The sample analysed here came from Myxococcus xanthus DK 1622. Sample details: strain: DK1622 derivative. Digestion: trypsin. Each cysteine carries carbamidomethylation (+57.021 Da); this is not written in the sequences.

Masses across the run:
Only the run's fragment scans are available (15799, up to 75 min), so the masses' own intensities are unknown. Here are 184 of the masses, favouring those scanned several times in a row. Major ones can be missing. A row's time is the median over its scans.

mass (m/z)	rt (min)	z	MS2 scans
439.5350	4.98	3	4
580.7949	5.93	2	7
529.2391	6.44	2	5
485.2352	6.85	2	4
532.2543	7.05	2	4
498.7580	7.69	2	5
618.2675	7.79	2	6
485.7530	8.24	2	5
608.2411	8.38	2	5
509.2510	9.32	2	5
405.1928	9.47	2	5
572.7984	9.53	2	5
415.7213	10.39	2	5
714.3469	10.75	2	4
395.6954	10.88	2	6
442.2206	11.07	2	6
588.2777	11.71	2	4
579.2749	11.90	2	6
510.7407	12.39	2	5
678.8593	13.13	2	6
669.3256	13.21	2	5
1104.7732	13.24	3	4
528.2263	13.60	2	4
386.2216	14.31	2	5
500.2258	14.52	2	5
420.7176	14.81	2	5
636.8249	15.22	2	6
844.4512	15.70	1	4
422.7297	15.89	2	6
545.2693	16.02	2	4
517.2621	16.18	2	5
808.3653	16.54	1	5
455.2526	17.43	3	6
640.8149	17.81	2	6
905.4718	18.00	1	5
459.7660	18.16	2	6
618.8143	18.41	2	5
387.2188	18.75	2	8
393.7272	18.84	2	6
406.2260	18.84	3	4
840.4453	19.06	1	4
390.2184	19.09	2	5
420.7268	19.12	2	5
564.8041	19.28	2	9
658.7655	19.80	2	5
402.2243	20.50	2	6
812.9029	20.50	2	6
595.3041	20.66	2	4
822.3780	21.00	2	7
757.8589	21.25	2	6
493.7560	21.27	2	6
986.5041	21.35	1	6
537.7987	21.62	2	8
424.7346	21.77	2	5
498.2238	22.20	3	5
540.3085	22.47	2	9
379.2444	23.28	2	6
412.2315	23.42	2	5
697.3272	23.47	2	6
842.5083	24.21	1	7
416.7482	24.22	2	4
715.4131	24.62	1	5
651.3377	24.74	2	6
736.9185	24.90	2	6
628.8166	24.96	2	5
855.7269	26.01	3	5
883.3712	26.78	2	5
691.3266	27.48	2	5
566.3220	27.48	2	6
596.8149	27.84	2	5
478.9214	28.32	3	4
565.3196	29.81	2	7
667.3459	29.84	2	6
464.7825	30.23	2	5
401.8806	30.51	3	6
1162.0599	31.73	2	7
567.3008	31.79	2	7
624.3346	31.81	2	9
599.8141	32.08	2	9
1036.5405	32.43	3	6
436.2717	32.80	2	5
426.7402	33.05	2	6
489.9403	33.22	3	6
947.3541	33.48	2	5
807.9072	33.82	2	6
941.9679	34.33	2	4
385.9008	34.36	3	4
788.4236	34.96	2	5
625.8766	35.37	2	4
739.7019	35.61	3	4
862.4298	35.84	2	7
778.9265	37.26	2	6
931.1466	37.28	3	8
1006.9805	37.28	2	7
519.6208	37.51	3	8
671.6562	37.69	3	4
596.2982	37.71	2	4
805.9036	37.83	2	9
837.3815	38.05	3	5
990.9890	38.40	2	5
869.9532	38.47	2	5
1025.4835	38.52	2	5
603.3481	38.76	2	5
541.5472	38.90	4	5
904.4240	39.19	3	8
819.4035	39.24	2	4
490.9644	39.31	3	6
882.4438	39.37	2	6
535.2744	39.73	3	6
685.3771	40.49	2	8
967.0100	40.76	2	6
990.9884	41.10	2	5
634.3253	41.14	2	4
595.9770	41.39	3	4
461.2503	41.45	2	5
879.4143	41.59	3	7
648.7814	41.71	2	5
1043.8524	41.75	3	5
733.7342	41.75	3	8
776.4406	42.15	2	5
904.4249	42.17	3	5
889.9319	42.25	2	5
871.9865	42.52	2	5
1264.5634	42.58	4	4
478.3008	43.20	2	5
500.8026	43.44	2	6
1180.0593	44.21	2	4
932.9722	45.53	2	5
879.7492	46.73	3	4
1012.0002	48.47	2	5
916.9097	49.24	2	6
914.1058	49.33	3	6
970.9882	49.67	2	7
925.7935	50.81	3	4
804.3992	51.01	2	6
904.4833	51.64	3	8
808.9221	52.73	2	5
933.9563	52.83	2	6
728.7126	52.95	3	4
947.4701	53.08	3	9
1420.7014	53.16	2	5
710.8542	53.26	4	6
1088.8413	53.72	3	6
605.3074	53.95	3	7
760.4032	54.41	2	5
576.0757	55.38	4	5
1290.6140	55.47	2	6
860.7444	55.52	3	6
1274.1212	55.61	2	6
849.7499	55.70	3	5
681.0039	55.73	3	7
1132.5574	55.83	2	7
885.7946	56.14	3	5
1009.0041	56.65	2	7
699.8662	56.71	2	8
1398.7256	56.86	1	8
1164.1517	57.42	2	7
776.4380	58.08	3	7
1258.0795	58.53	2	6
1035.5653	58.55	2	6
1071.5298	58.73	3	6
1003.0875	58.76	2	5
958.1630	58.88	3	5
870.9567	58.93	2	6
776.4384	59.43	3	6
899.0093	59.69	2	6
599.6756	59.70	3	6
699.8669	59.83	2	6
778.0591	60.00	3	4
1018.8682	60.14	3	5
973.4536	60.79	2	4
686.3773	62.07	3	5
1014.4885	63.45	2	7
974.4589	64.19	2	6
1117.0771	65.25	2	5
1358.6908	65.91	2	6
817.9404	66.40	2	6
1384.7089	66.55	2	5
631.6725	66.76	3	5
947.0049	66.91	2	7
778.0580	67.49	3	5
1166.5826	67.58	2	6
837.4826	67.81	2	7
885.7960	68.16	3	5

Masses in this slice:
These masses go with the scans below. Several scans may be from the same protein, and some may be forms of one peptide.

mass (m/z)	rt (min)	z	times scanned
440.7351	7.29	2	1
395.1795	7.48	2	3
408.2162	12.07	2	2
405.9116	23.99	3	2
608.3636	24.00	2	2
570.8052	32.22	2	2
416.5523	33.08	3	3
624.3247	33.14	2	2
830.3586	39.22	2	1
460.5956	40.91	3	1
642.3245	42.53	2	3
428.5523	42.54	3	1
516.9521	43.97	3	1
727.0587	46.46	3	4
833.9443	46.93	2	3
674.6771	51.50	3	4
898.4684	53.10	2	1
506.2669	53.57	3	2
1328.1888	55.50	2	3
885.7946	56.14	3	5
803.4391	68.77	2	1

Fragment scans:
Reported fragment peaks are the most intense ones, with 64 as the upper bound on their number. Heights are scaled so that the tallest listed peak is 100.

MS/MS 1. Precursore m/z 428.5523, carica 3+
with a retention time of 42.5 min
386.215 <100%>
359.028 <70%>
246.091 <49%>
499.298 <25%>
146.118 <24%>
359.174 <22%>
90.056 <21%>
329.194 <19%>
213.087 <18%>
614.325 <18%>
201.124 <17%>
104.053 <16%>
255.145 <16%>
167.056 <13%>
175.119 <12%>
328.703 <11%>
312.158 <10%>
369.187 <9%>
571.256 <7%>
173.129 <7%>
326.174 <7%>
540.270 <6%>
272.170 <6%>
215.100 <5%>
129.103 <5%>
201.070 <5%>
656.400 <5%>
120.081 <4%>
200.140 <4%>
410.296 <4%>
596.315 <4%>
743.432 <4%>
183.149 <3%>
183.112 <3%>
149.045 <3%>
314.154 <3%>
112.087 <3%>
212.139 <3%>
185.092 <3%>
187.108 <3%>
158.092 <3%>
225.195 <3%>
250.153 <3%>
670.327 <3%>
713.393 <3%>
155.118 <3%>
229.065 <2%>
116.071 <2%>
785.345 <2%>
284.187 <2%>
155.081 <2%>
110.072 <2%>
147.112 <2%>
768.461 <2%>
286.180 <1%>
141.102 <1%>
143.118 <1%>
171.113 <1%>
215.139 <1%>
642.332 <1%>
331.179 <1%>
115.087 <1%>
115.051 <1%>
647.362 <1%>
Best hit: MNLPDVDLGGPR - near certain
Ions assigned: 386.215: y(4), 246.091: b(2), 499.298: y(5), 359.174: b(3), 329.194: y(3), 213.087: internal-PD, 614.325: y(6), 104.053: imm(M), 255.145: y(2)-NH3, 175.119: y(1), 312.158: internal-PDV, 369.187: y(4)-NH3, 571.256: b(5), 540.270: internal-PDVDL, 272.170: y(2), 596.315: y(6)-H2O, 112.087: imm(R-NH3), 185.092: internal-PD-CO, 158.092: y(1)-NH3, 250.153: y(5)++, 670.327: b(6), 713.393: y(7), 229.065: b(2)-NH3, 785.345: b(7), 155.081: internal-GP, 143.118: internal-LG-CO, 171.113: internal-LG, 642.332: a(6), 331.179: a(3), 115.051: internal-GG

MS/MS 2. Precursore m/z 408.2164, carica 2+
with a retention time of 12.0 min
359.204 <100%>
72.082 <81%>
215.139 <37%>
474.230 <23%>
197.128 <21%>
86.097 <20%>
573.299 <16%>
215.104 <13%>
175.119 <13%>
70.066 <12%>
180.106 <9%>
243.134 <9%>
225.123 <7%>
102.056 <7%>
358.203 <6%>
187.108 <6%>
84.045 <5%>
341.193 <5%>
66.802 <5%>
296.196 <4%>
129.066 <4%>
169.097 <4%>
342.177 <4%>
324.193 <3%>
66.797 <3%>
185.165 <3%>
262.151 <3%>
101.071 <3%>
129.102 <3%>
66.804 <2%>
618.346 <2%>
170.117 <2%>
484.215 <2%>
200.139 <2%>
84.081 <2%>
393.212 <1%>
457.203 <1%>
Best hit: ELVDPSR - near certain
Ions assigned: 359.204: y(3), 72.082: imm(V), 215.139: a(2), 474.230: y(4), 86.097: imm(L/I), 573.299: y(5), 215.104: internal-VD, 175.119: y(1), 70.066: imm(P), 243.134: b(2), 225.123: b(2)-H2O, 102.056: a(1), 187.108: internal-VD-CO, 84.045: imm(E-H2O), 341.193: y(3)-H2O, 342.177: y(3)-NH3, 324.193: b(3)-H2O, 262.151: y(2), 457.203: y(4)-NH3

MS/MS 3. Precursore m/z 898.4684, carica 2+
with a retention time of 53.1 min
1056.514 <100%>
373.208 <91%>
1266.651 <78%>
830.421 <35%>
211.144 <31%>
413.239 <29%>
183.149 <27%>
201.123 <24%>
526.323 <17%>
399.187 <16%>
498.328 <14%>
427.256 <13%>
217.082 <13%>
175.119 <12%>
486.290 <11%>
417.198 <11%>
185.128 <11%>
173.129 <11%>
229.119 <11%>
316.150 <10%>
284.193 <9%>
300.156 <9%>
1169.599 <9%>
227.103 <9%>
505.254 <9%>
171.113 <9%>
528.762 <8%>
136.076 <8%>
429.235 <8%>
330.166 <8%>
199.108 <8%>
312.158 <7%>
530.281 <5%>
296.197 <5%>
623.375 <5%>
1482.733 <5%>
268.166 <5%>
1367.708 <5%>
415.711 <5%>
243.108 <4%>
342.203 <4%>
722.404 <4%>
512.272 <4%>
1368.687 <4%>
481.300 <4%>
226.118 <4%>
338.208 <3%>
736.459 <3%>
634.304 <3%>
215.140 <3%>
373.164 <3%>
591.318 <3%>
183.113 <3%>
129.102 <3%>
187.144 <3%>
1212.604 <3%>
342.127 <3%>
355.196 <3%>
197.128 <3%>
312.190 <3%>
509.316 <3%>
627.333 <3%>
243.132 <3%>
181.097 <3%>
Best hit: LSLDTPLPEPVEQAMR - near certain
Ions assigned: 1056.514: y(9), 1266.651: y(11), 830.421: y(7), 211.144: internal-PL, 183.149: internal-PL-CO, 201.123: b(2), 217.082: internal-DT, 175.119: y(1), 417.198: internal-SLDT, 173.129: a(2), 229.119: internal-LD, 316.150: internal-SLD, 1169.599: y(10), 227.103: internal-PE, 505.254: y(4), 171.113: internal-TP-CO, 528.762: y(9)++, 429.235: b(4), 330.166: internal-LDT, 199.108: internal-TP, 312.158: internal-LDT-H2O, 530.281: b(5), 296.197: b(3)-H2O, 1482.733: y(13), 1367.708: y(12), 722.404: b(7)-H2O, 512.272: b(5)-H2O, 634.304: y(5), 183.113: b(2)-H2O, 197.128: internal-PV, 312.190: internal-TPL, 627.333: b(6), 181.097: internal-TP-H2O

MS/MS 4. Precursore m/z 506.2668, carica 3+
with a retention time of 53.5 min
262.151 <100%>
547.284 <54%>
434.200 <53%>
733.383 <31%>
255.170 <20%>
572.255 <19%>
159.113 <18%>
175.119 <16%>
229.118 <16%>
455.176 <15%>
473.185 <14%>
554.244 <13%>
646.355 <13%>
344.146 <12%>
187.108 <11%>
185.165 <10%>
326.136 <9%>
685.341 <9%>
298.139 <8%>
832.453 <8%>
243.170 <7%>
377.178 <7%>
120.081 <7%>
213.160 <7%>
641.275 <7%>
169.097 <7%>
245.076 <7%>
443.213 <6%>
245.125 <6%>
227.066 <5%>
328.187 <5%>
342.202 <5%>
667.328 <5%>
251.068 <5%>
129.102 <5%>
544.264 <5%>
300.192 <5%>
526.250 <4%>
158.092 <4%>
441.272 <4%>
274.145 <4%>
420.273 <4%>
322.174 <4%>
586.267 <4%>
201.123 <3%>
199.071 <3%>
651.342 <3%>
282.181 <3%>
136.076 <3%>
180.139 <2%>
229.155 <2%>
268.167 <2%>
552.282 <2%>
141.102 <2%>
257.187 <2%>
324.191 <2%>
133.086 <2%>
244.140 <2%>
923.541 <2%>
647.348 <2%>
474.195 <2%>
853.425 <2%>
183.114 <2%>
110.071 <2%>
Best hit: EDVEVLVSVIGDSR - near certain
Ions assigned: 262.151: y(2), 547.284: y(5), 434.200: y(4), 733.383: y(7), 572.255: b(5), 159.113: internal-VS-CO, 175.119: y(1), 229.118: internal-VE, 455.176: b(4)-H2O, 473.185: b(4), 554.244: b(5)-H2O, 646.355: y(6), 344.146: b(3), 187.108: internal-VS, 185.165: internal-VL-CO, 326.136: b(3)-H2O, 685.341: b(6), 832.453: y(8), 377.178: y(3), 213.160: internal-VL, 169.097: internal-VS-H2O, 245.076: b(2), 443.213: internal-DVEV, 245.125: y(2)-NH3, 227.066: b(2)-H2O, 328.187: internal-VEV, 342.202: internal-EVL, 667.328: b(6)-H2O, 544.264: a(5), 300.192: internal-LVS, 158.092: y(1)-NH3, 441.272: internal-VEVL, 274.145: y(5)++, 201.123: internal-VE-CO, 282.181: internal-LVS-H2O, 324.191: internal-EVL-H2O, 244.140: y(2)-H2O, 853.425: b(8)-H2O

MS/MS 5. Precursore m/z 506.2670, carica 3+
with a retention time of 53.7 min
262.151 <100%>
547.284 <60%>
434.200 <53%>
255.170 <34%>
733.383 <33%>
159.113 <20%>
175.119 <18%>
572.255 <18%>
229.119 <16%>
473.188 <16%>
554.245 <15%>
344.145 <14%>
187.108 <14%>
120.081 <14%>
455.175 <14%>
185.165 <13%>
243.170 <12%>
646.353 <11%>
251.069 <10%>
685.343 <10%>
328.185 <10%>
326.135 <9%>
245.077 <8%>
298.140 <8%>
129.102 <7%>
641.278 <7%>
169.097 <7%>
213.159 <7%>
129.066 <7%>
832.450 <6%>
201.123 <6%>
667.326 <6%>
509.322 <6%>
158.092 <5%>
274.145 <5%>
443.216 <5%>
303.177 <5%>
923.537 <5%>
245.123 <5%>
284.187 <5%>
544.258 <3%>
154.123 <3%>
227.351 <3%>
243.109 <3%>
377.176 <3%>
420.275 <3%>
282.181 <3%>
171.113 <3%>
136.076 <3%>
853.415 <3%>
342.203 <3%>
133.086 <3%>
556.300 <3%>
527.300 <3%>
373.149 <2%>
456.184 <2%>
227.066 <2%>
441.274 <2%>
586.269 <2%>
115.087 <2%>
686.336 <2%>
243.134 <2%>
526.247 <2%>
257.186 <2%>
Same precursor as scan 4 and at about the same time. Shared peaks include that scan's y(2), y(3), y(4), y(5), y(5)++, y(6), y(7) and y(8).
Best hit: EDVEVLVSVIGDSR - near certain
Ions assigned: 262.151: y(2), 547.284: y(5), 434.200: y(4), 733.383: y(7), 159.113: internal-VS-CO, 175.119: y(1), 572.255: b(5), 229.119: internal-VE, 473.188: b(4), 554.245: b(5)-H2O, 344.145: b(3), 187.108: internal-VS, 455.175: b(4)-H2O, 185.165: internal-VL-CO, 646.353: y(6), 685.343: b(6), 328.185: internal-VEV, 326.135: b(3)-H2O, 245.077: b(2), 169.097: internal-VS-H2O, 213.159: internal-VL, 832.450: y(8), 201.123: internal-VE-CO, 667.326: b(6)-H2O, 158.092: y(1)-NH3, 274.145: y(5)++, 443.216: internal-DVEV, 245.123: y(2)-NH3, 544.258: a(5), 377.176: y(3), 171.113: internal-IG, 342.203: internal-EVL, 227.066: b(2)-H2O

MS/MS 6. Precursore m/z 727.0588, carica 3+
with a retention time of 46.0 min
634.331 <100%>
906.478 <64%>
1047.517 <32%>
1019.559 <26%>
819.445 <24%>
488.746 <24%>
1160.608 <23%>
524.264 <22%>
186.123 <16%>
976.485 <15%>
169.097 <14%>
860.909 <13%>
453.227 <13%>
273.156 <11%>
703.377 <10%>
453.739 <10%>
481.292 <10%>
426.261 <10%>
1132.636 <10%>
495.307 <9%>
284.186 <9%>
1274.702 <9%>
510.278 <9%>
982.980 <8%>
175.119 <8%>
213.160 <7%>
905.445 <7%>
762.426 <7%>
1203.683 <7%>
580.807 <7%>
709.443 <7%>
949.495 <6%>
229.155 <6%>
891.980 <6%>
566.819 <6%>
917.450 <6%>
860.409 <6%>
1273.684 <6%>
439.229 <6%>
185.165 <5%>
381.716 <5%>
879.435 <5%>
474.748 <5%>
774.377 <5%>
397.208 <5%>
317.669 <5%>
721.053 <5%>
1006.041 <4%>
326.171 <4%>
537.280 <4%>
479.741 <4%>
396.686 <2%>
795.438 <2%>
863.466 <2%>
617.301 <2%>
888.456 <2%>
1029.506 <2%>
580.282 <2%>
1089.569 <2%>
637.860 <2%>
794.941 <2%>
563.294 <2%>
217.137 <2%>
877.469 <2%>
Best hit: APLDGHNSLAALISGKPGSAFR - near certain
Ions assigned: 634.331: y(6), 906.478: y(9), 1047.517: b(11), 1019.559: y(10), 819.445: y(8), 488.746: b(10)++, 1160.608: b(12), 524.264: b(11)++, 186.123: internal-GK, 976.485: b(10), 169.097: b(2), 453.227: b(9)++, 273.156: internal-SGK, 703.377: y(21)+++, 453.739: y(9)++, 1132.636: y(11), 1274.702: y(13), 510.278: y(10)++, 175.119: y(1), 905.445: b(9), 762.426: y(7), 1203.683: y(12), 580.807: b(12)++, 949.495: y(19)++, 891.980: y(18)++, 566.819: y(11)++, 1273.684: b(13), 381.716: y(7)++, 397.208: b(4), 317.669: y(6)++, 721.053: p-H2O+++, 1006.041: y(20)++, 326.171: internal-PLD, 537.280: y(5), 479.741: b(10)-H2O++, 396.686: b(8)++, 795.438: y(16)++ isotope, 863.466: y(17)++, 617.301: y(6)-NH3, 888.456: y(9)-H2O, 1029.506: b(11)-H2O, 637.860: y(13)++, 794.941: y(16)++

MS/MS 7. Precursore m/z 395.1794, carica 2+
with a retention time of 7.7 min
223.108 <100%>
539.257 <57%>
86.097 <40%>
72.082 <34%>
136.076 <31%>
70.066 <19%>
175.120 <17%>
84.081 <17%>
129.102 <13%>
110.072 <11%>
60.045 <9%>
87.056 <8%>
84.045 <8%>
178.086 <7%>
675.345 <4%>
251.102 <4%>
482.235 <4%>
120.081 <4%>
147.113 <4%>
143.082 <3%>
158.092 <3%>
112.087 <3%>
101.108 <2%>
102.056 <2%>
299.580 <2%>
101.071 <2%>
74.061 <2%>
Best hit: SYGSYGR - very likely
Ions assigned: 223.108: a(2), 539.257: y(5), 136.076: imm(Y), 175.120: y(1), 60.045: a(1), 251.102: b(2), 482.235: y(4), 158.092: y(1)-NH3, 112.087: imm(R-NH3)

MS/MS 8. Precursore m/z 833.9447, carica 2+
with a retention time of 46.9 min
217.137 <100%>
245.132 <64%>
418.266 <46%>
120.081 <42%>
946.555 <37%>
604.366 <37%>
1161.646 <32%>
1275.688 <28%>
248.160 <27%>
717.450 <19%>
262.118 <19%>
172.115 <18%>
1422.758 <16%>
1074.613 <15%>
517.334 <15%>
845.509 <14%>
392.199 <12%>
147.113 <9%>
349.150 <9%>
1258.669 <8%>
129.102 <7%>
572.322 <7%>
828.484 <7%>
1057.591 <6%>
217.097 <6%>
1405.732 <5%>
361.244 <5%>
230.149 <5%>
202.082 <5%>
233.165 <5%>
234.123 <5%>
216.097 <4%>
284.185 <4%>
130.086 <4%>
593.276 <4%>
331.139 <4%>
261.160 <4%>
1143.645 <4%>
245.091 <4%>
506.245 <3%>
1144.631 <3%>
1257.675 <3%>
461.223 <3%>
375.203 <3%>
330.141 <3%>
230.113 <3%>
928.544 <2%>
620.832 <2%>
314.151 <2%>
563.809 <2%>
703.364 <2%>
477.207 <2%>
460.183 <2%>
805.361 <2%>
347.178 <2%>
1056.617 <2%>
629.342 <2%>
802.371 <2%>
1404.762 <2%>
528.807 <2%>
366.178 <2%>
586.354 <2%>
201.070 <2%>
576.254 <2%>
Best hit: MLFNSQTQLSVGLTK - near certain
Ions assigned: 217.137: a(2), 245.132: b(2), 418.266: y(4), 120.081: imm(F), 946.555: y(9), 604.366: y(6), 1161.646: y(11), 1275.688: y(12), 248.160: y(2), 717.450: y(7), 262.118: internal-FN, 1422.758: y(13), 1074.613: y(10), 517.334: y(5), 845.509: y(8), 392.199: b(3), 147.113: y(1), 349.150: internal-FNS, 1258.669: y(12)-NH3, 129.102: y(1)-H2O, 572.322: y(11)-H2O++, 828.484: y(8)-NH3, 1057.591: y(10)-NH3, 1405.732: y(13)-NH3, 361.244: y(3), 230.149: y(2)-H2O, 202.082: internal-NS, 233.165: internal-LF-CO, 234.123: internal-FN-CO, 216.097: internal-SQ, 130.086: y(1)-NH3, 593.276: b(5), 331.139: internal-FNS-H2O, 261.160: internal-LF, 1143.645: y(11)-H2O, 506.245: b(4), 1257.675: y(12)-H2O, 375.203: internal-LFN, 330.141: internal-NSQ, 230.113: internal-QT, 928.544: y(9)-H2O, 703.364: y(13)-NH3++, 477.207: internal-FNSQ, 805.361: b(7)-NH3, 629.342: y(12)-H2O++, 528.807: y(10)-H2O++, 586.354: y(6)-H2O

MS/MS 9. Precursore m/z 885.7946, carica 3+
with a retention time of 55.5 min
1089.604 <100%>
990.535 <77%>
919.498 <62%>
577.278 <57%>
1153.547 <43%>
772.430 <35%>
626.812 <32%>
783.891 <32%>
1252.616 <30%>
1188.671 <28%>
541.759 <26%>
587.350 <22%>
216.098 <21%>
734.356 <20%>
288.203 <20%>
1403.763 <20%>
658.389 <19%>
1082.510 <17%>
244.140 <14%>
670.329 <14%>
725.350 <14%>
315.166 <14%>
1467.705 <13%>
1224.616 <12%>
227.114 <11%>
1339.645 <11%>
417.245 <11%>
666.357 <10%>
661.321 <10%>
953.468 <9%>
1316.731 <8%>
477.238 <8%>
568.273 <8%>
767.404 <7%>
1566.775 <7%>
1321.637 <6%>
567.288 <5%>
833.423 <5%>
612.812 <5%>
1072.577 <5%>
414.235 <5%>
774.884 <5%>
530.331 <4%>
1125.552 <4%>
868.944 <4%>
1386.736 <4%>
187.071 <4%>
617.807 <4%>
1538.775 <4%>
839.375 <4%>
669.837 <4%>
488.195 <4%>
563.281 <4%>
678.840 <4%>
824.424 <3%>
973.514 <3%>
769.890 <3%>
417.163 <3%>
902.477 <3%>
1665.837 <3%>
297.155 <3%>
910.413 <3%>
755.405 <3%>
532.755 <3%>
Best hit: SRPPEVTGEEAVSQVVAFNAGLELR - near certain
Ions assigned: 1089.604: y(10), 990.535: y(9), 919.498: y(8), 577.278: b(11)++, 1153.547: b(11), 772.430: y(7), 626.812: b(12)++, 783.891: b(15)++, 1252.616: b(12), 1188.671: y(11), 541.759: b(10)++, 587.350: y(5), 216.098: internal-SQ, 734.356: b(14)++, 288.203: y(2), 1403.763: y(13), 658.389: y(6), 1082.510: b(10), 244.140: b(2), 670.329: b(13)++, 725.350: b(14)-H2O++, 315.166: internal-VSQ, 1467.705: b(14), 1224.616: a(12), 227.114: b(2)-NH3, 1339.645: b(13), 417.245: y(3), 666.357: b(6), 661.321: b(13)-H2O++, 953.468: b(9), 1316.731: y(12), 477.238: b(9)++, 568.273: b(11)-H2O++, 767.404: b(7), 1566.775: b(15), 1321.637: b(13)-H2O, 567.288: b(5), 833.423: b(16)++, 1072.577: y(10)-NH3, 414.235: internal-VSQV, 774.884: b(15)-H2O++, 530.331: y(4), 1125.552: a(11), 868.944: b(17)++, 1386.736: y(13)-NH3, 187.071: internal-GE, 617.807: b(12)-H2O++, 1538.775: a(15), 824.424: b(8), 973.514: y(9)-NH3, 417.163: internal-TGEE, 902.477: y(8)-NH3, 1665.837: b(16), 297.155: internal-VSQ-H2O, 755.405: y(7)-NH3, 532.755: b(10)-H2O++

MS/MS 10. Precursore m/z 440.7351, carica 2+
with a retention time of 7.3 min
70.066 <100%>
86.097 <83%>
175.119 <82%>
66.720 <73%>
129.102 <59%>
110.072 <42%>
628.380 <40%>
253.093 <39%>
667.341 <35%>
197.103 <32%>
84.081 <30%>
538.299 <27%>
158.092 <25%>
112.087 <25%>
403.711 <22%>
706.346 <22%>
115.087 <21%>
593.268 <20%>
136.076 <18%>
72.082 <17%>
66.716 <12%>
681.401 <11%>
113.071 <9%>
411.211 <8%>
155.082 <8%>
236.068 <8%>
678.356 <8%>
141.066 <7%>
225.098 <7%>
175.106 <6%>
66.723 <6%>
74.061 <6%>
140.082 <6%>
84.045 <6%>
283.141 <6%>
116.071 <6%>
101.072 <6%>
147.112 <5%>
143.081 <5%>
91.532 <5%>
Best hit: GRESYLR - very likely
Ions assigned: 86.097: imm(L/I), 175.119: y(1), 667.341: y(5), 197.103: b(2)-NH3, 538.299: y(4), 158.092: y(1)-NH3, 112.087: imm(R-NH3), 403.711: y(6)-NH3++, 706.346: b(6), 593.268: b(5), 136.076: imm(Y), 678.356: a(6), 84.045: imm(E-H2O)

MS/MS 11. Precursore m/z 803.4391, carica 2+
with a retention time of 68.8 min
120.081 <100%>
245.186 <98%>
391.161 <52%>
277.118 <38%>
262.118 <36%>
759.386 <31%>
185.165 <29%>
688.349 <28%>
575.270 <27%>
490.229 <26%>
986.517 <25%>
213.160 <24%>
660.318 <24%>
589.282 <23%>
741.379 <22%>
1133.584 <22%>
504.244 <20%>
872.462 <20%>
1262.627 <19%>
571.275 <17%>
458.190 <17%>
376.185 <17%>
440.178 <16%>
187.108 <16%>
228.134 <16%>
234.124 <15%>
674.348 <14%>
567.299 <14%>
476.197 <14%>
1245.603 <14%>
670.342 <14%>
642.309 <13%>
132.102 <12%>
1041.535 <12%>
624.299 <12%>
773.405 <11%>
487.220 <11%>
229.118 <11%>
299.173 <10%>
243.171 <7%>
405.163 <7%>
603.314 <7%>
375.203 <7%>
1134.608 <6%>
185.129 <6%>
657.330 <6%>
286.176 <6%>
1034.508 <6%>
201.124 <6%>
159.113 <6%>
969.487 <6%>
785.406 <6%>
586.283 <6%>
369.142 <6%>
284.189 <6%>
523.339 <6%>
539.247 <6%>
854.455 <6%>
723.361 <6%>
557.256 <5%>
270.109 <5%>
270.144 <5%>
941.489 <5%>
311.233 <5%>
Best hit: VSTDTALALNFEVLL - near certain
Ions assigned: 120.081: imm(F), 245.186: y(2), 391.161: internal-NFE, 277.118: internal-FE, 262.118: internal-NF, 759.386: b(8), 185.165: internal-VL-CO, 688.349: b(7), 575.270: b(6), 490.229: internal-NFEV, 986.517: b(10), 213.160: internal-VL, 741.379: b(8)-H2O, 1133.584: b(11), 504.244: internal-LNFE, 1262.627: b(12), 376.185: internal-FEV, 187.108: b(2), 228.134: internal-LN, 234.124: internal-NF-CO, 1245.603: b(12)-NH3, 670.342: b(7)-H2O, 132.102: y(1), 229.118: internal-EV, 299.173: internal-ALN, 405.163: internal-STDT, 375.203: internal-LNF, 185.129: internal-AL, 286.176: internal-TAL, 201.124: internal-EV-CO, 159.113: a(2), 969.487: b(10)-NH3, 854.455: b(9)-H2O, 557.256: b(6)-H2O, 270.144: b(3)-H2O

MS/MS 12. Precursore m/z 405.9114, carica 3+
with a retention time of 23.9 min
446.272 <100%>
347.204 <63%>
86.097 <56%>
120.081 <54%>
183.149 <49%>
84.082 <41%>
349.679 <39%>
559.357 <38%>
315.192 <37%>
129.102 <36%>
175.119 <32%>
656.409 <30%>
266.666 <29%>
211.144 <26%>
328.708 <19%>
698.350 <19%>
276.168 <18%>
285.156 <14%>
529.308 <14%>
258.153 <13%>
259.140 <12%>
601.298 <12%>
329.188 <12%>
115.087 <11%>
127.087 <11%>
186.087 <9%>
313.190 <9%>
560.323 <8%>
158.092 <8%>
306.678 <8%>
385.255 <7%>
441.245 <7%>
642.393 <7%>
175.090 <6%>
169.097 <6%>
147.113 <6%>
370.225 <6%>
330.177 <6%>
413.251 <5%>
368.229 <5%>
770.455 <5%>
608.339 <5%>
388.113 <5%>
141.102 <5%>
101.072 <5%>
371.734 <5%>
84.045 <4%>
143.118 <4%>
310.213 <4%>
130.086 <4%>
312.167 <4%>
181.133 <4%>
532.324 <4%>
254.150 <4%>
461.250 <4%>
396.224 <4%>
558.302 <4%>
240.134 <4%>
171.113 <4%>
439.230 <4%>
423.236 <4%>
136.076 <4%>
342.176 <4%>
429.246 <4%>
Best hit: FKQGVPLVATR - near certain
Ions assigned: 446.272: y(4), 347.204: y(3), 86.097: imm(L/I), 120.081: imm(F), 183.149: internal-PL-CO, 84.082: imm(K-NH3), 559.357: y(5), 175.119: y(1), 656.409: y(6), 211.144: internal-PL, 328.708: y(6)++, 276.168: b(2), 285.156: internal-QGV, 258.153: y(2)-H2O, 329.188: b(6)++, 186.087: internal-QG, 560.323: b(5), 158.092: y(1)-NH3, 330.177: y(3)-NH3, 413.251: internal-KQGV, 770.455: b(7), 101.072: imm(Q), 84.045: imm(Q-NH3), 143.118: internal-VA-CO, 310.213: internal-VPL, 532.324: a(5), 254.150: internal-GVP, 461.250: b(4), 171.113: internal-VA, 429.246: y(4)-NH3

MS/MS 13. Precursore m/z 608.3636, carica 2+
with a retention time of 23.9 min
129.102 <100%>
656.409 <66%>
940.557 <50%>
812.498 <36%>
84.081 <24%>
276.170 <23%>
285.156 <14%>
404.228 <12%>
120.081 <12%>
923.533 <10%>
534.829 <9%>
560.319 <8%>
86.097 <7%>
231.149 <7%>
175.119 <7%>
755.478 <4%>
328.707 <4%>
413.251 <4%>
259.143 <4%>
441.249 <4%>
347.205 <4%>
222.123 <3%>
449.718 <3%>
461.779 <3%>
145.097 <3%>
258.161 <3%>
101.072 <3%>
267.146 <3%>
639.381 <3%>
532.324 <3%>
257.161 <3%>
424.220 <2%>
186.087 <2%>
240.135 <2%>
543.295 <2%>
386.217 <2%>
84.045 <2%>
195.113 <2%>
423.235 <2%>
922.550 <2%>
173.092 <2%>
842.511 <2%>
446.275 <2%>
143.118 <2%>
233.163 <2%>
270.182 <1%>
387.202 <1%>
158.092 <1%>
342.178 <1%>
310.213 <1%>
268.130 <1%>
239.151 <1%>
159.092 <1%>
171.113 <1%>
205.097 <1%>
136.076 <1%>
The same neutral mass as scan 12, in a different charge state and at about the same time. Recurring here: scan 12's b(2), b(5), y(1), y(3), y(4), y(6) and y(6)++.
Best hit: FKQGVPLVATR - near certain
Ions assigned: 656.409: y(6), 940.557: b(9), 812.498: y(8), 84.081: imm(K-NH3), 276.170: b(2), 285.156: internal-QGV, 404.228: b(3), 120.081: imm(F), 923.533: b(9)-NH3, 534.829: y(10)++, 560.319: b(5), 86.097: imm(L/I), 175.119: y(1), 755.478: y(7), 328.707: y(6)++, 413.251: internal-KQGV, 259.143: b(2)-NH3, 347.205: y(3), 461.779: b(9)-H2O++, 145.097: internal-AT-CO, 258.161: b(2)-H2O, 101.072: imm(Q), 639.381: y(6)-NH3, 532.324: a(5), 257.161: internal-KQ, 186.087: internal-QG, 543.295: b(5)-NH3, 386.217: b(3)-H2O, 84.045: imm(Q-NH3), 922.550: b(9)-H2O, 173.092: internal-AT, 446.275: y(4), 143.118: internal-VA-CO, 387.202: b(3)-NH3, 158.092: y(1)-NH3, 310.213: internal-VPL, 171.113: internal-VA

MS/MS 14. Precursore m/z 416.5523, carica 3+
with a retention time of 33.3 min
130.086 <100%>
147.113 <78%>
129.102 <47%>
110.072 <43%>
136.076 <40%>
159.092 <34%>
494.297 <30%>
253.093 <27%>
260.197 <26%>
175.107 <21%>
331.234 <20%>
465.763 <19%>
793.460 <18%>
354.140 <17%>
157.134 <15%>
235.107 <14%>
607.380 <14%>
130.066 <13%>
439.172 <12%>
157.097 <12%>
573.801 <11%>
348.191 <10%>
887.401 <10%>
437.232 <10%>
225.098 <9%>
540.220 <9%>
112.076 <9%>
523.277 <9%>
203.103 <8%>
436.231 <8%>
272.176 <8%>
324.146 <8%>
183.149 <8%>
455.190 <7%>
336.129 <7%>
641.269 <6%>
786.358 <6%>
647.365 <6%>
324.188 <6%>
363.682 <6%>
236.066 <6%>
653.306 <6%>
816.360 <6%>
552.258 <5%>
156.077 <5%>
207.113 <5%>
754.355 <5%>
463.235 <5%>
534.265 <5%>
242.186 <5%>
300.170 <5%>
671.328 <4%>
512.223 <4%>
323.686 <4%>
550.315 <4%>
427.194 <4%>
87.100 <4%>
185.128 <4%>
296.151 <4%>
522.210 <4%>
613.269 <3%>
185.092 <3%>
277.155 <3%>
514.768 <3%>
Best hit: TTDHWIYAIK - near certain
Ions assigned: 130.086: y(1)-NH3, 147.113: y(1), 129.102: y(1)-H2O, 110.072: imm(H), 136.076: imm(Y), 159.092: imm(W), 494.297: y(4), 253.093: internal-DH, 260.197: y(2), 175.107: a(2), 331.234: y(3), 465.763: y(7)++, 793.460: y(6), 354.140: internal-TDH, 157.134: internal-AI-CO, 235.107: internal-YA, 607.380: y(5), 439.172: internal-DHW, 573.801: y(9)++, 348.191: internal-IYA, 437.232: internal-HWI, 225.098: internal-DH-CO, 540.220: internal-TDHW, 523.277: y(8)++, 203.103: b(2), 272.176: internal-WI-CO, 324.146: internal-HW, 455.190: b(4), 336.129: internal-TDH-H2O, 641.269: b(5), 552.258: internal-DHWI, 207.113: internal-YA-CO, 754.355: b(6), 463.235: internal-WIY, 242.186: y(2)-H2O, 300.170: internal-WI, 427.194: a(4), 185.128: internal-AI, 296.151: internal-HW-CO, 613.269: a(5), 185.092: b(2)-H2O, 277.155: internal-IY, 514.768: y(8)-NH3++

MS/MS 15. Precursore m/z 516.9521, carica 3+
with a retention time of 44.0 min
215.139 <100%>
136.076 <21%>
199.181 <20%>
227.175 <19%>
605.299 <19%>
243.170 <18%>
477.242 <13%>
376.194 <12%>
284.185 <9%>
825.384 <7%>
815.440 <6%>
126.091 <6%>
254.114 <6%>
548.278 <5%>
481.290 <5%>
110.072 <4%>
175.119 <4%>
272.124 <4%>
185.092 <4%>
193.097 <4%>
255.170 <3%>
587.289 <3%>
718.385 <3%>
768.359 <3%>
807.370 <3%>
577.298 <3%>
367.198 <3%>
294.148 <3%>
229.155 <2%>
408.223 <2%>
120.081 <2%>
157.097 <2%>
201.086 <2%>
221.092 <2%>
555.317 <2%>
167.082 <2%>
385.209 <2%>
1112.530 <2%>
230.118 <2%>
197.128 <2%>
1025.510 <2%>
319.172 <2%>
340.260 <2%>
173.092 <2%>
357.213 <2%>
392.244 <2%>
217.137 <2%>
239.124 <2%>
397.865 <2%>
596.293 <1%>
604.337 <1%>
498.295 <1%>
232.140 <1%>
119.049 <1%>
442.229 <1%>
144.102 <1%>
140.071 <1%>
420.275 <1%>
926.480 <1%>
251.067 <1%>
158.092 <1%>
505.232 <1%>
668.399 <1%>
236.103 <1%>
Best hit: LIIPSSLGYGATGSGR - near certain
Ions assigned: 136.076: imm(Y), 199.181: a(2), 227.175: b(2), 605.299: y(7), 477.242: y(5), 376.194: y(4), 825.384: y(9), 254.114: internal-PSS-H2O, 548.278: y(6), 175.119: y(1), 272.124: internal-PSS, 185.092: internal-PS, 193.097: internal-GY-CO, 587.289: y(7)-H2O, 718.385: y(15)++, 768.359: y(8), 807.370: y(9)-H2O, 294.148: y(7)-H2O++, 157.097: internal-PS-CO, 221.092: internal-GY, 167.082: internal-PS-H2O, 385.209: internal-IPSS, 1112.530: y(12), 230.118: y(5)-H2O++, 1025.510: y(11), 319.172: y(3), 340.260: b(3), 173.092: internal-AT, 239.124: y(5)++, 596.293: y(13)-H2O++, 232.140: y(2), 442.229: internal-PSSLG, 158.092: y(1)-NH3

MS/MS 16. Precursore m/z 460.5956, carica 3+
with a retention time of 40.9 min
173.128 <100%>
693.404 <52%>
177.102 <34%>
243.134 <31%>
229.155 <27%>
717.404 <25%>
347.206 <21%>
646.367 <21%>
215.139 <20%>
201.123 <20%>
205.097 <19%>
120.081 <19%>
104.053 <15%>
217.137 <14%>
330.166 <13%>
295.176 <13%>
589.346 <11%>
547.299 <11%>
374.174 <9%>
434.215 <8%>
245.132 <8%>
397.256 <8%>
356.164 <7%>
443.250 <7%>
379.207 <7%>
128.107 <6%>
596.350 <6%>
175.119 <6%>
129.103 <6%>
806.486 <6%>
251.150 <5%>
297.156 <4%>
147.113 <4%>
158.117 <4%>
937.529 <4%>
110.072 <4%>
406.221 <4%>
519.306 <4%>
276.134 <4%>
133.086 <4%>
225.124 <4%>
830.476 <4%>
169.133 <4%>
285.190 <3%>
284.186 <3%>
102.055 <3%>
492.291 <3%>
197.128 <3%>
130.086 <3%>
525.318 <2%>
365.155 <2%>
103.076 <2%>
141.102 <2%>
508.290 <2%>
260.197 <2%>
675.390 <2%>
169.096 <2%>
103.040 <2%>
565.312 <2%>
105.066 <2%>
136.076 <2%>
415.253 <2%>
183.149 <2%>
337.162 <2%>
Best hit: SIELMIPAQHLK - near certain
Ions assigned: 173.128: a(2), 693.404: y(6), 243.134: internal-IE, 347.206: y(6)++, 215.139: internal-IE-CO, 201.123: b(2), 104.053: imm(M), 217.137: internal-LM-CO, 330.166: b(3), 547.299: internal-PAQHL, 374.174: internal-ELM, 434.215: internal-PAQH, 245.132: internal-LM, 397.256: y(3), 356.164: internal-ELM-H2O, 443.250: b(4), 596.350: y(5), 129.103: y(1)-H2O, 806.486: y(7), 251.150: internal-HL, 297.156: internal-PAQ, 147.113: y(1), 937.529: y(8), 110.072: imm(H), 225.124: internal-IE-H2O, 102.055: imm(E), 130.086: y(1)-NH3, 525.318: y(4), 141.102: internal-PA-CO, 508.290: y(4)-NH3, 260.197: y(2), 169.096: internal-PA, 415.253: a(4), 337.162: internal-AQH
Probably co-isolated: GFAGPLGFR, charge 2, m/z 461.25; its peaks: 175.119: y(1), 205.097: b(2), 276.134: b(3), 379.207: y(3), 492.291: y(4), 589.346: y(5), 646.367: y(6), 717.404: y(7)

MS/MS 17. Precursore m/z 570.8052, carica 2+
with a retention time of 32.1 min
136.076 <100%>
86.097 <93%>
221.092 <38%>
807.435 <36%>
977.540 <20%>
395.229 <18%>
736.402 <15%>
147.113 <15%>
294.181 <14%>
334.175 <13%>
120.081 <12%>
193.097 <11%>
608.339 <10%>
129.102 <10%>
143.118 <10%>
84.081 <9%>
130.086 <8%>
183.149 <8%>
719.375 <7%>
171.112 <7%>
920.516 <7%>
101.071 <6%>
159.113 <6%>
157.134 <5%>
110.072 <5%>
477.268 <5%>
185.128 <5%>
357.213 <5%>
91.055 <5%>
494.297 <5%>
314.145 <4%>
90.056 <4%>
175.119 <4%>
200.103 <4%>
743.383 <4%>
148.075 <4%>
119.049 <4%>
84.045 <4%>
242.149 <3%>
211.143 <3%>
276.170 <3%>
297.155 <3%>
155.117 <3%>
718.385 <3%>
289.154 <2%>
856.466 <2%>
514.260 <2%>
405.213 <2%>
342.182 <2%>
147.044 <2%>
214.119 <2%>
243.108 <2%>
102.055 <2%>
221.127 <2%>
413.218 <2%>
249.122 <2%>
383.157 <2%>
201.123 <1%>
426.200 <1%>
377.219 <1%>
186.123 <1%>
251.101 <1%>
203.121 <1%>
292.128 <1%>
Best hit: YGLAQNVTFK - near certain
Ions assigned: 136.076: imm(Y), 86.097: imm(L/I), 221.092: b(2), 807.435: y(7), 977.540: y(9), 395.229: y(3), 736.402: y(6), 147.113: y(1), 294.181: y(2), 334.175: b(3), 120.081: imm(F), 193.097: a(2), 608.339: y(5), 129.102: y(1)-H2O, 143.118: internal-GL-CO, 84.081: imm(K-NH3), 130.086: y(1)-NH3, 719.375: y(6)-NH3, 171.112: internal-GL, 920.516: y(8), 101.071: imm(Q), 157.134: internal-LA-CO, 477.268: y(4)-NH3, 185.128: internal-LA, 494.297: y(4), 314.145: internal-AQN, 200.103: internal-AQ, 84.045: imm(Q-NH3), 242.149: internal-GLA, 276.170: y(2)-H2O, 718.385: y(6)-H2O, 405.213: b(4), 214.119: internal-NV, 243.108: internal-QN, 221.127: internal-TF-CO, 249.122: internal-TF, 201.123: internal-VT, 377.219: y(3)-H2O, 186.123: internal-NV-CO

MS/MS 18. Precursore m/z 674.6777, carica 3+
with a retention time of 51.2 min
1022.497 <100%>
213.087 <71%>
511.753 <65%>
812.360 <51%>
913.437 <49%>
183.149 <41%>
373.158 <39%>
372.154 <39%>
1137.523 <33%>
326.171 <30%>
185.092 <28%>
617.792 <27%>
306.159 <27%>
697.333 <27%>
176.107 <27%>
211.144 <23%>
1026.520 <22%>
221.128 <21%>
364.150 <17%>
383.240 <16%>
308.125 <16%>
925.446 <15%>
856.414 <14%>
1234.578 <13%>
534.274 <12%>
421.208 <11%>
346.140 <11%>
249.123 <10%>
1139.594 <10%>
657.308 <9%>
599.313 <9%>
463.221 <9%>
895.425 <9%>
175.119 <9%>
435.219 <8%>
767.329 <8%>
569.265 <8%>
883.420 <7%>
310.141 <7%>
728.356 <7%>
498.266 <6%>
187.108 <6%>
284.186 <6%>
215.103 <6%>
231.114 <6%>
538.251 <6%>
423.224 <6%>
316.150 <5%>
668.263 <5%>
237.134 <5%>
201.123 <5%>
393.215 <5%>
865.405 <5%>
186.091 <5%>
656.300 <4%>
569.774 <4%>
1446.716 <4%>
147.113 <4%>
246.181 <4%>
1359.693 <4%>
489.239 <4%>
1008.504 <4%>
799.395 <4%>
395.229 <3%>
Best hit: FTDVISGYLLGGAETDHVK - near certain
Ions assigned: 913.437: y(9), 1026.520: y(10), 221.128: a(2), 364.150: b(3), 383.240: y(3), 308.125: internal-SGY, 856.414: y(8), 421.208: internal-ISGY, 346.140: b(3)-H2O, 249.123: b(2), 1139.594: y(11), 599.313: y(5), 463.221: b(4), 895.425: y(9)-H2O, 883.420: b(8), 728.356: y(6), 498.266: y(4), 231.114: b(2)-H2O, 316.150: internal-TDV, 865.405: b(8)-H2O, 1446.716: y(14), 147.113: y(1), 246.181: y(2), 1359.693: y(13), 1008.504: y(10)-H2O, 799.395: y(7)
Probably co-isolated: IPDPIDYVEMR, charge 2, m/z 674.33; its peaks: 175.119: y(1), 211.144: b(2), 306.159: y(2), 326.171: b(3), 423.224: b(4), 534.274: y(4), 697.333: y(5), 812.360: y(6), 925.446: y(7), 1022.497: y(8), 1137.523: y(9), 1234.578: y(10)

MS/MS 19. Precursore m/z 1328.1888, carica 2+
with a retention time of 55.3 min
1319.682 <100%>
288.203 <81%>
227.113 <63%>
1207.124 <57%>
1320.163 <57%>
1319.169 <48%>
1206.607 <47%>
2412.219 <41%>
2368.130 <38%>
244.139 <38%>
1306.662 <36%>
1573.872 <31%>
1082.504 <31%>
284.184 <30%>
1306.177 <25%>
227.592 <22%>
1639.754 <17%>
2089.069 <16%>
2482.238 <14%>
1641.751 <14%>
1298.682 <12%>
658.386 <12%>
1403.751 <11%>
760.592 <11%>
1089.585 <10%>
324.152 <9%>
The same neutral mass as scan 9, at another charge and at about the same time. Shared peaks include scan 9's b(2), b(10), y(2), y(6), y(10) and y(13).
Best hit: SRPPEVTGEEAVSQVVAFNAGLELR - very likely
Ions assigned: 1319.682: p-NH3++, 288.203: y(2), 227.113: b(2)-NH3, 1319.169: p-H2O++, 1206.607: y(23)++, 2412.219: y(23), 2368.130: b(23), 244.139: b(2), 1573.872: y(15), 1082.504: b(10), 2089.069: y(20), 658.386: y(6), 1403.751: y(13), 1089.585: y(10), 324.152: internal-PPE

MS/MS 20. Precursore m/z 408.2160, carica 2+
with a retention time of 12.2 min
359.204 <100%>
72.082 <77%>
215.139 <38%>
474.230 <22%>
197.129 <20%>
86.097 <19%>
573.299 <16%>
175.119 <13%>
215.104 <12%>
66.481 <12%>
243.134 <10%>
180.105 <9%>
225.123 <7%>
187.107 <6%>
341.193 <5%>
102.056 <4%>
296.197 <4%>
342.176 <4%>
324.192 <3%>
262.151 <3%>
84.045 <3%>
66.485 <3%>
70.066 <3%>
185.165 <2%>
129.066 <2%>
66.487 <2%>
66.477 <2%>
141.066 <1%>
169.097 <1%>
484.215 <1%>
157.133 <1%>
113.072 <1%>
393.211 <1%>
The same precursor as scan 2 and at about the same time. Shared peaks include scan 2's b(2), y(1), y(2), y(3), y(4) and y(5).
Best hit: ELVDPSR - near certain
Ions assigned: 359.204: y(3), 72.082: imm(V), 215.139: a(2), 474.230: y(4), 86.097: imm(L/I), 573.299: y(5), 175.119: y(1), 215.104: internal-VD, 243.134: b(2), 225.123: b(2)-H2O, 187.107: internal-VD-CO, 341.193: y(3)-H2O, 102.056: a(1), 342.176: y(3)-NH3, 324.192: b(3)-H2O, 262.151: y(2), 84.045: imm(E-H2O), 70.066: imm(P)

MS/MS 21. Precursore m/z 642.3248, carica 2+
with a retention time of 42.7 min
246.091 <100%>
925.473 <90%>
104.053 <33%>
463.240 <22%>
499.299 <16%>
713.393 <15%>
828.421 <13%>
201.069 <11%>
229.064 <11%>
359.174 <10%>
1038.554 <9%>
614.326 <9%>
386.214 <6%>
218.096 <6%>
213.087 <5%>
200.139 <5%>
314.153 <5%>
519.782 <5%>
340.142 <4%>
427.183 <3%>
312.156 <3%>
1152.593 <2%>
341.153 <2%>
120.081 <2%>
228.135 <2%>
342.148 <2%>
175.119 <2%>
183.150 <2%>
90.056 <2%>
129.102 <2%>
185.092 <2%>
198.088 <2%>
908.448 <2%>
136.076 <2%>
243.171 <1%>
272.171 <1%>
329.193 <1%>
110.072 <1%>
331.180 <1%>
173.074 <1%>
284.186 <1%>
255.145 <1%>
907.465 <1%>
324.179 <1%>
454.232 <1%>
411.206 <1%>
Same neutral mass as scan 1, at another charge and at about the same time. Shared peaks include that scan's b(3), y(1), y(2), y(3), y(4), y(5), y(6) and y(7).
Best hit: MNLPDVDLGGPR - near certain
Ions assigned: 246.091: b(2), 925.473: y(9), 104.053: imm(M), 463.240: y(9)++, 499.299: y(5), 713.393: y(7), 828.421: y(8), 229.064: b(2)-NH3, 359.174: b(3), 1038.554: y(10), 614.326: y(6), 386.214: y(4), 218.096: a(2), 213.087: internal-PD, 200.139: internal-NL-CO, 519.782: y(10)++, 427.183: internal-PDVD, 312.156: internal-PDV, 1152.593: y(11), 228.135: internal-NL, 342.148: b(3)-NH3, 175.119: y(1), 185.092: internal-PD-CO, 908.448: y(9)-NH3, 272.171: y(2), 329.193: y(3), 331.180: a(3), 255.145: y(2)-NH3, 907.465: y(9)-H2O, 454.232: y(9)-H2O++

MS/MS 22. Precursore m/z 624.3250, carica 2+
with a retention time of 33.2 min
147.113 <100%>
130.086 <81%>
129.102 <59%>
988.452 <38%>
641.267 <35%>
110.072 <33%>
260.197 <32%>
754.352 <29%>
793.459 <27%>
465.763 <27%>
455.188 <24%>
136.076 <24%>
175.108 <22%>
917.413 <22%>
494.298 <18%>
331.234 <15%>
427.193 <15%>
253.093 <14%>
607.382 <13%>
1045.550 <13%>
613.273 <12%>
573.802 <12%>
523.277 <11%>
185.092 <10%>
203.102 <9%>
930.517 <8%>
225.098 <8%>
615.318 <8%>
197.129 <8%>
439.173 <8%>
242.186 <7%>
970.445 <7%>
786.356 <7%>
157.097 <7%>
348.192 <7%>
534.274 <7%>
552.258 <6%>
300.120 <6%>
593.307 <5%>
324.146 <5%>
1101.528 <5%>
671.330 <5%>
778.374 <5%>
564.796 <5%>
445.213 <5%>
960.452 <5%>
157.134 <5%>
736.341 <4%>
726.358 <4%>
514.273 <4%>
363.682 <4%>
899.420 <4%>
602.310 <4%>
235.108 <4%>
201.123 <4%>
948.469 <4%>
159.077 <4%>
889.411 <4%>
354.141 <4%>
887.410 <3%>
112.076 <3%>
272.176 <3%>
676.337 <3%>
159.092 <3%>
The same neutral mass as scan 14, in a different charge state and at about the same time. The peaks in common include that scan's y(2), y(3), y(4), y(5), y(6), y(7)++, y(8)++ and y(9)++.
Best hit: TTDHWIYAIK - near certain
Ions assigned: 147.113: y(1), 130.086: y(1)-NH3, 129.102: y(1)-H2O, 988.452: b(8), 641.267: b(5), 110.072: imm(H), 260.197: y(2), 754.352: b(6), 793.459: y(6), 465.763: y(7)++, 455.188: b(4), 136.076: imm(Y), 175.108: a(2), 917.413: b(7), 494.298: y(4), 331.234: y(3), 427.193: a(4), 253.093: internal-DH, 607.382: y(5), 1045.550: y(8), 613.273: a(5), 573.802: y(9)++, 523.277: y(8)++, 185.092: b(2)-H2O, 203.102: b(2), 930.517: y(7), 225.098: internal-DH-CO, 615.318: p-H2O++, 439.173: internal-DHW, 242.186: y(2)-H2O, 970.445: b(8)-H2O, 348.192: internal-IYA, 534.274: internal-WIYA, 552.258: internal-DHWI, 300.120: b(3)-H2O, 324.146: internal-HW, 1101.528: b(9), 564.796: y(9)-H2O++, 960.452: a(8), 736.341: b(6)-H2O, 726.358: a(6), 514.273: y(8)-H2O++, 235.108: internal-YA, 354.141: internal-TDH, 159.092: imm(W)

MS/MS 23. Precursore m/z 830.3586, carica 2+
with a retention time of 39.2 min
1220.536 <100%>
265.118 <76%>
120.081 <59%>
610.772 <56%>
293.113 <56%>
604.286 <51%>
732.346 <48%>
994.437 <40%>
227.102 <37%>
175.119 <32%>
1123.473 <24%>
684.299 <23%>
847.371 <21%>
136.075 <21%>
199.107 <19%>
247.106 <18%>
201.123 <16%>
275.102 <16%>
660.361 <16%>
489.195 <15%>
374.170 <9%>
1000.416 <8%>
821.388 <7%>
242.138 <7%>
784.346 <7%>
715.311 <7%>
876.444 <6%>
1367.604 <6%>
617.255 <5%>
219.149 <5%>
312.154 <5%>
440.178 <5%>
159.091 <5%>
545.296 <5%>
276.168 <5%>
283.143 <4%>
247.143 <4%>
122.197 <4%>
Best hit: EYFPEFDQPCATR - near certain
Ions assigned: 1220.536: y(10), 265.118: a(2), 120.081: imm(F), 610.772: y(10)++, 293.113: b(2), 604.286: y(5), 732.346: y(6), 994.437: y(8), 227.102: internal-PE, 175.119: y(1), 847.371: y(7), 136.075: imm(Y), 199.107: internal-PE-CO, 275.102: b(2)-H2O, 489.195: internal-PEFD, 374.170: internal-FPE, 1367.604: y(11), 617.255: internal-PEFDQ, 440.178: b(3), 276.168: y(2)

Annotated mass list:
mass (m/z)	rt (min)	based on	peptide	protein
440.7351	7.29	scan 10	GRESYLR	DUF481 domain-containing protein (Q1CZE8)
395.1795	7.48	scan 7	SYGSYGR	DUF481 domain-containing protein (Q1CZE8)
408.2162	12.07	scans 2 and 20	ELVDPSR	Cell surface protein (Q1D410)
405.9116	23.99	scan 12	FKQGVPLVATR	Cell surface protein (Q1D410)
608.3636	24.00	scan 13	FKQGVPLVATR	Cell surface protein (Q1D410)
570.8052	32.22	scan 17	YGLAQNVTFK	DUF481 domain-containing protein (Q1CZE8)
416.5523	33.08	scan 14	TTDHWIYAIK	DUF481 domain-containing protein (Q1CZE8)
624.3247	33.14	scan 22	TTDHWIYAIK	DUF481 domain-containing protein (Q1CZE8)
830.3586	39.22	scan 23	EYFPEFDQPCATR	FHA domain protein (Q1DCK5)
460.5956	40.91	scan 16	SIELMIPAQHLK	FHA domain protein (Q1DCK5)
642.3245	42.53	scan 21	MNLPDVDLGGPR	DUF481 domain-containing protein (Q1CZE8)
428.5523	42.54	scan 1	MNLPDVDLGGPR	DUF481 domain-containing protein (Q1CZE8)
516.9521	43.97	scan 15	LIIPSSLGYGATGSGR	Peptidyl-prolyl cis-trans isomerase (Q1D510)
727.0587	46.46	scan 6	APLDGHNSLAALISGKPGSAFR	Cell surface protein (Q1D410)
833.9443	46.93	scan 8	MLFNSQTQLSVGLTK	DUF481 domain-containing protein (Q1CZE8)
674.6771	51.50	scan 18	FTDVISGYLLGGAETDHVK	DUF481 domain-containing protein (Q1CZE8)
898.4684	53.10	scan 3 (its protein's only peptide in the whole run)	LSLDTPLPEPVEQAMR	Haem-binding uptake Tiki superfamily ChaN domain-containing protein (Q1D115) (rests on one peptide)
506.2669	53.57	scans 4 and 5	EDVEVLVSVIGDSR	DUF481 domain-containing protein (Q1CZE8)
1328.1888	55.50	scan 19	SRPPEVTGEEAVSQVVAFNAGLELR	DUF481 domain-containing protein (Q1CZE8)
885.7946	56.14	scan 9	SRPPEVTGEEAVSQVVAFNAGLELR	DUF481 domain-containing protein (Q1CZE8)
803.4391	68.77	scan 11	VSTDTALALNFEVLL	DUF481 domain-containing protein (Q1CZE8)

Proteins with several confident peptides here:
- Scans 1, 4, 5, 7, 8, 9, 10, 11, 14, 17, 18, 19, 21 and 22: 10 peptides of DUF481 domain-containing protein (MXAN_6090, Q1CZE8). These scans cover residues 125-166, 171-189, 213-219, 239-250, 257-295 and 316-330 of its 330 residues.
- Scans 2, 6, 12, 13 and 20: 3 peptides of Cell surface protein (MXAN_4442, Q1D410). These scans cover residues 465-504 of its 598 residues.
- Scans 16 and 23: 2 peptides of FHA domain protein (MXAN_1361, Q1DCK5). These scans cover residues 353-364 and 501-513 of its 523 residues.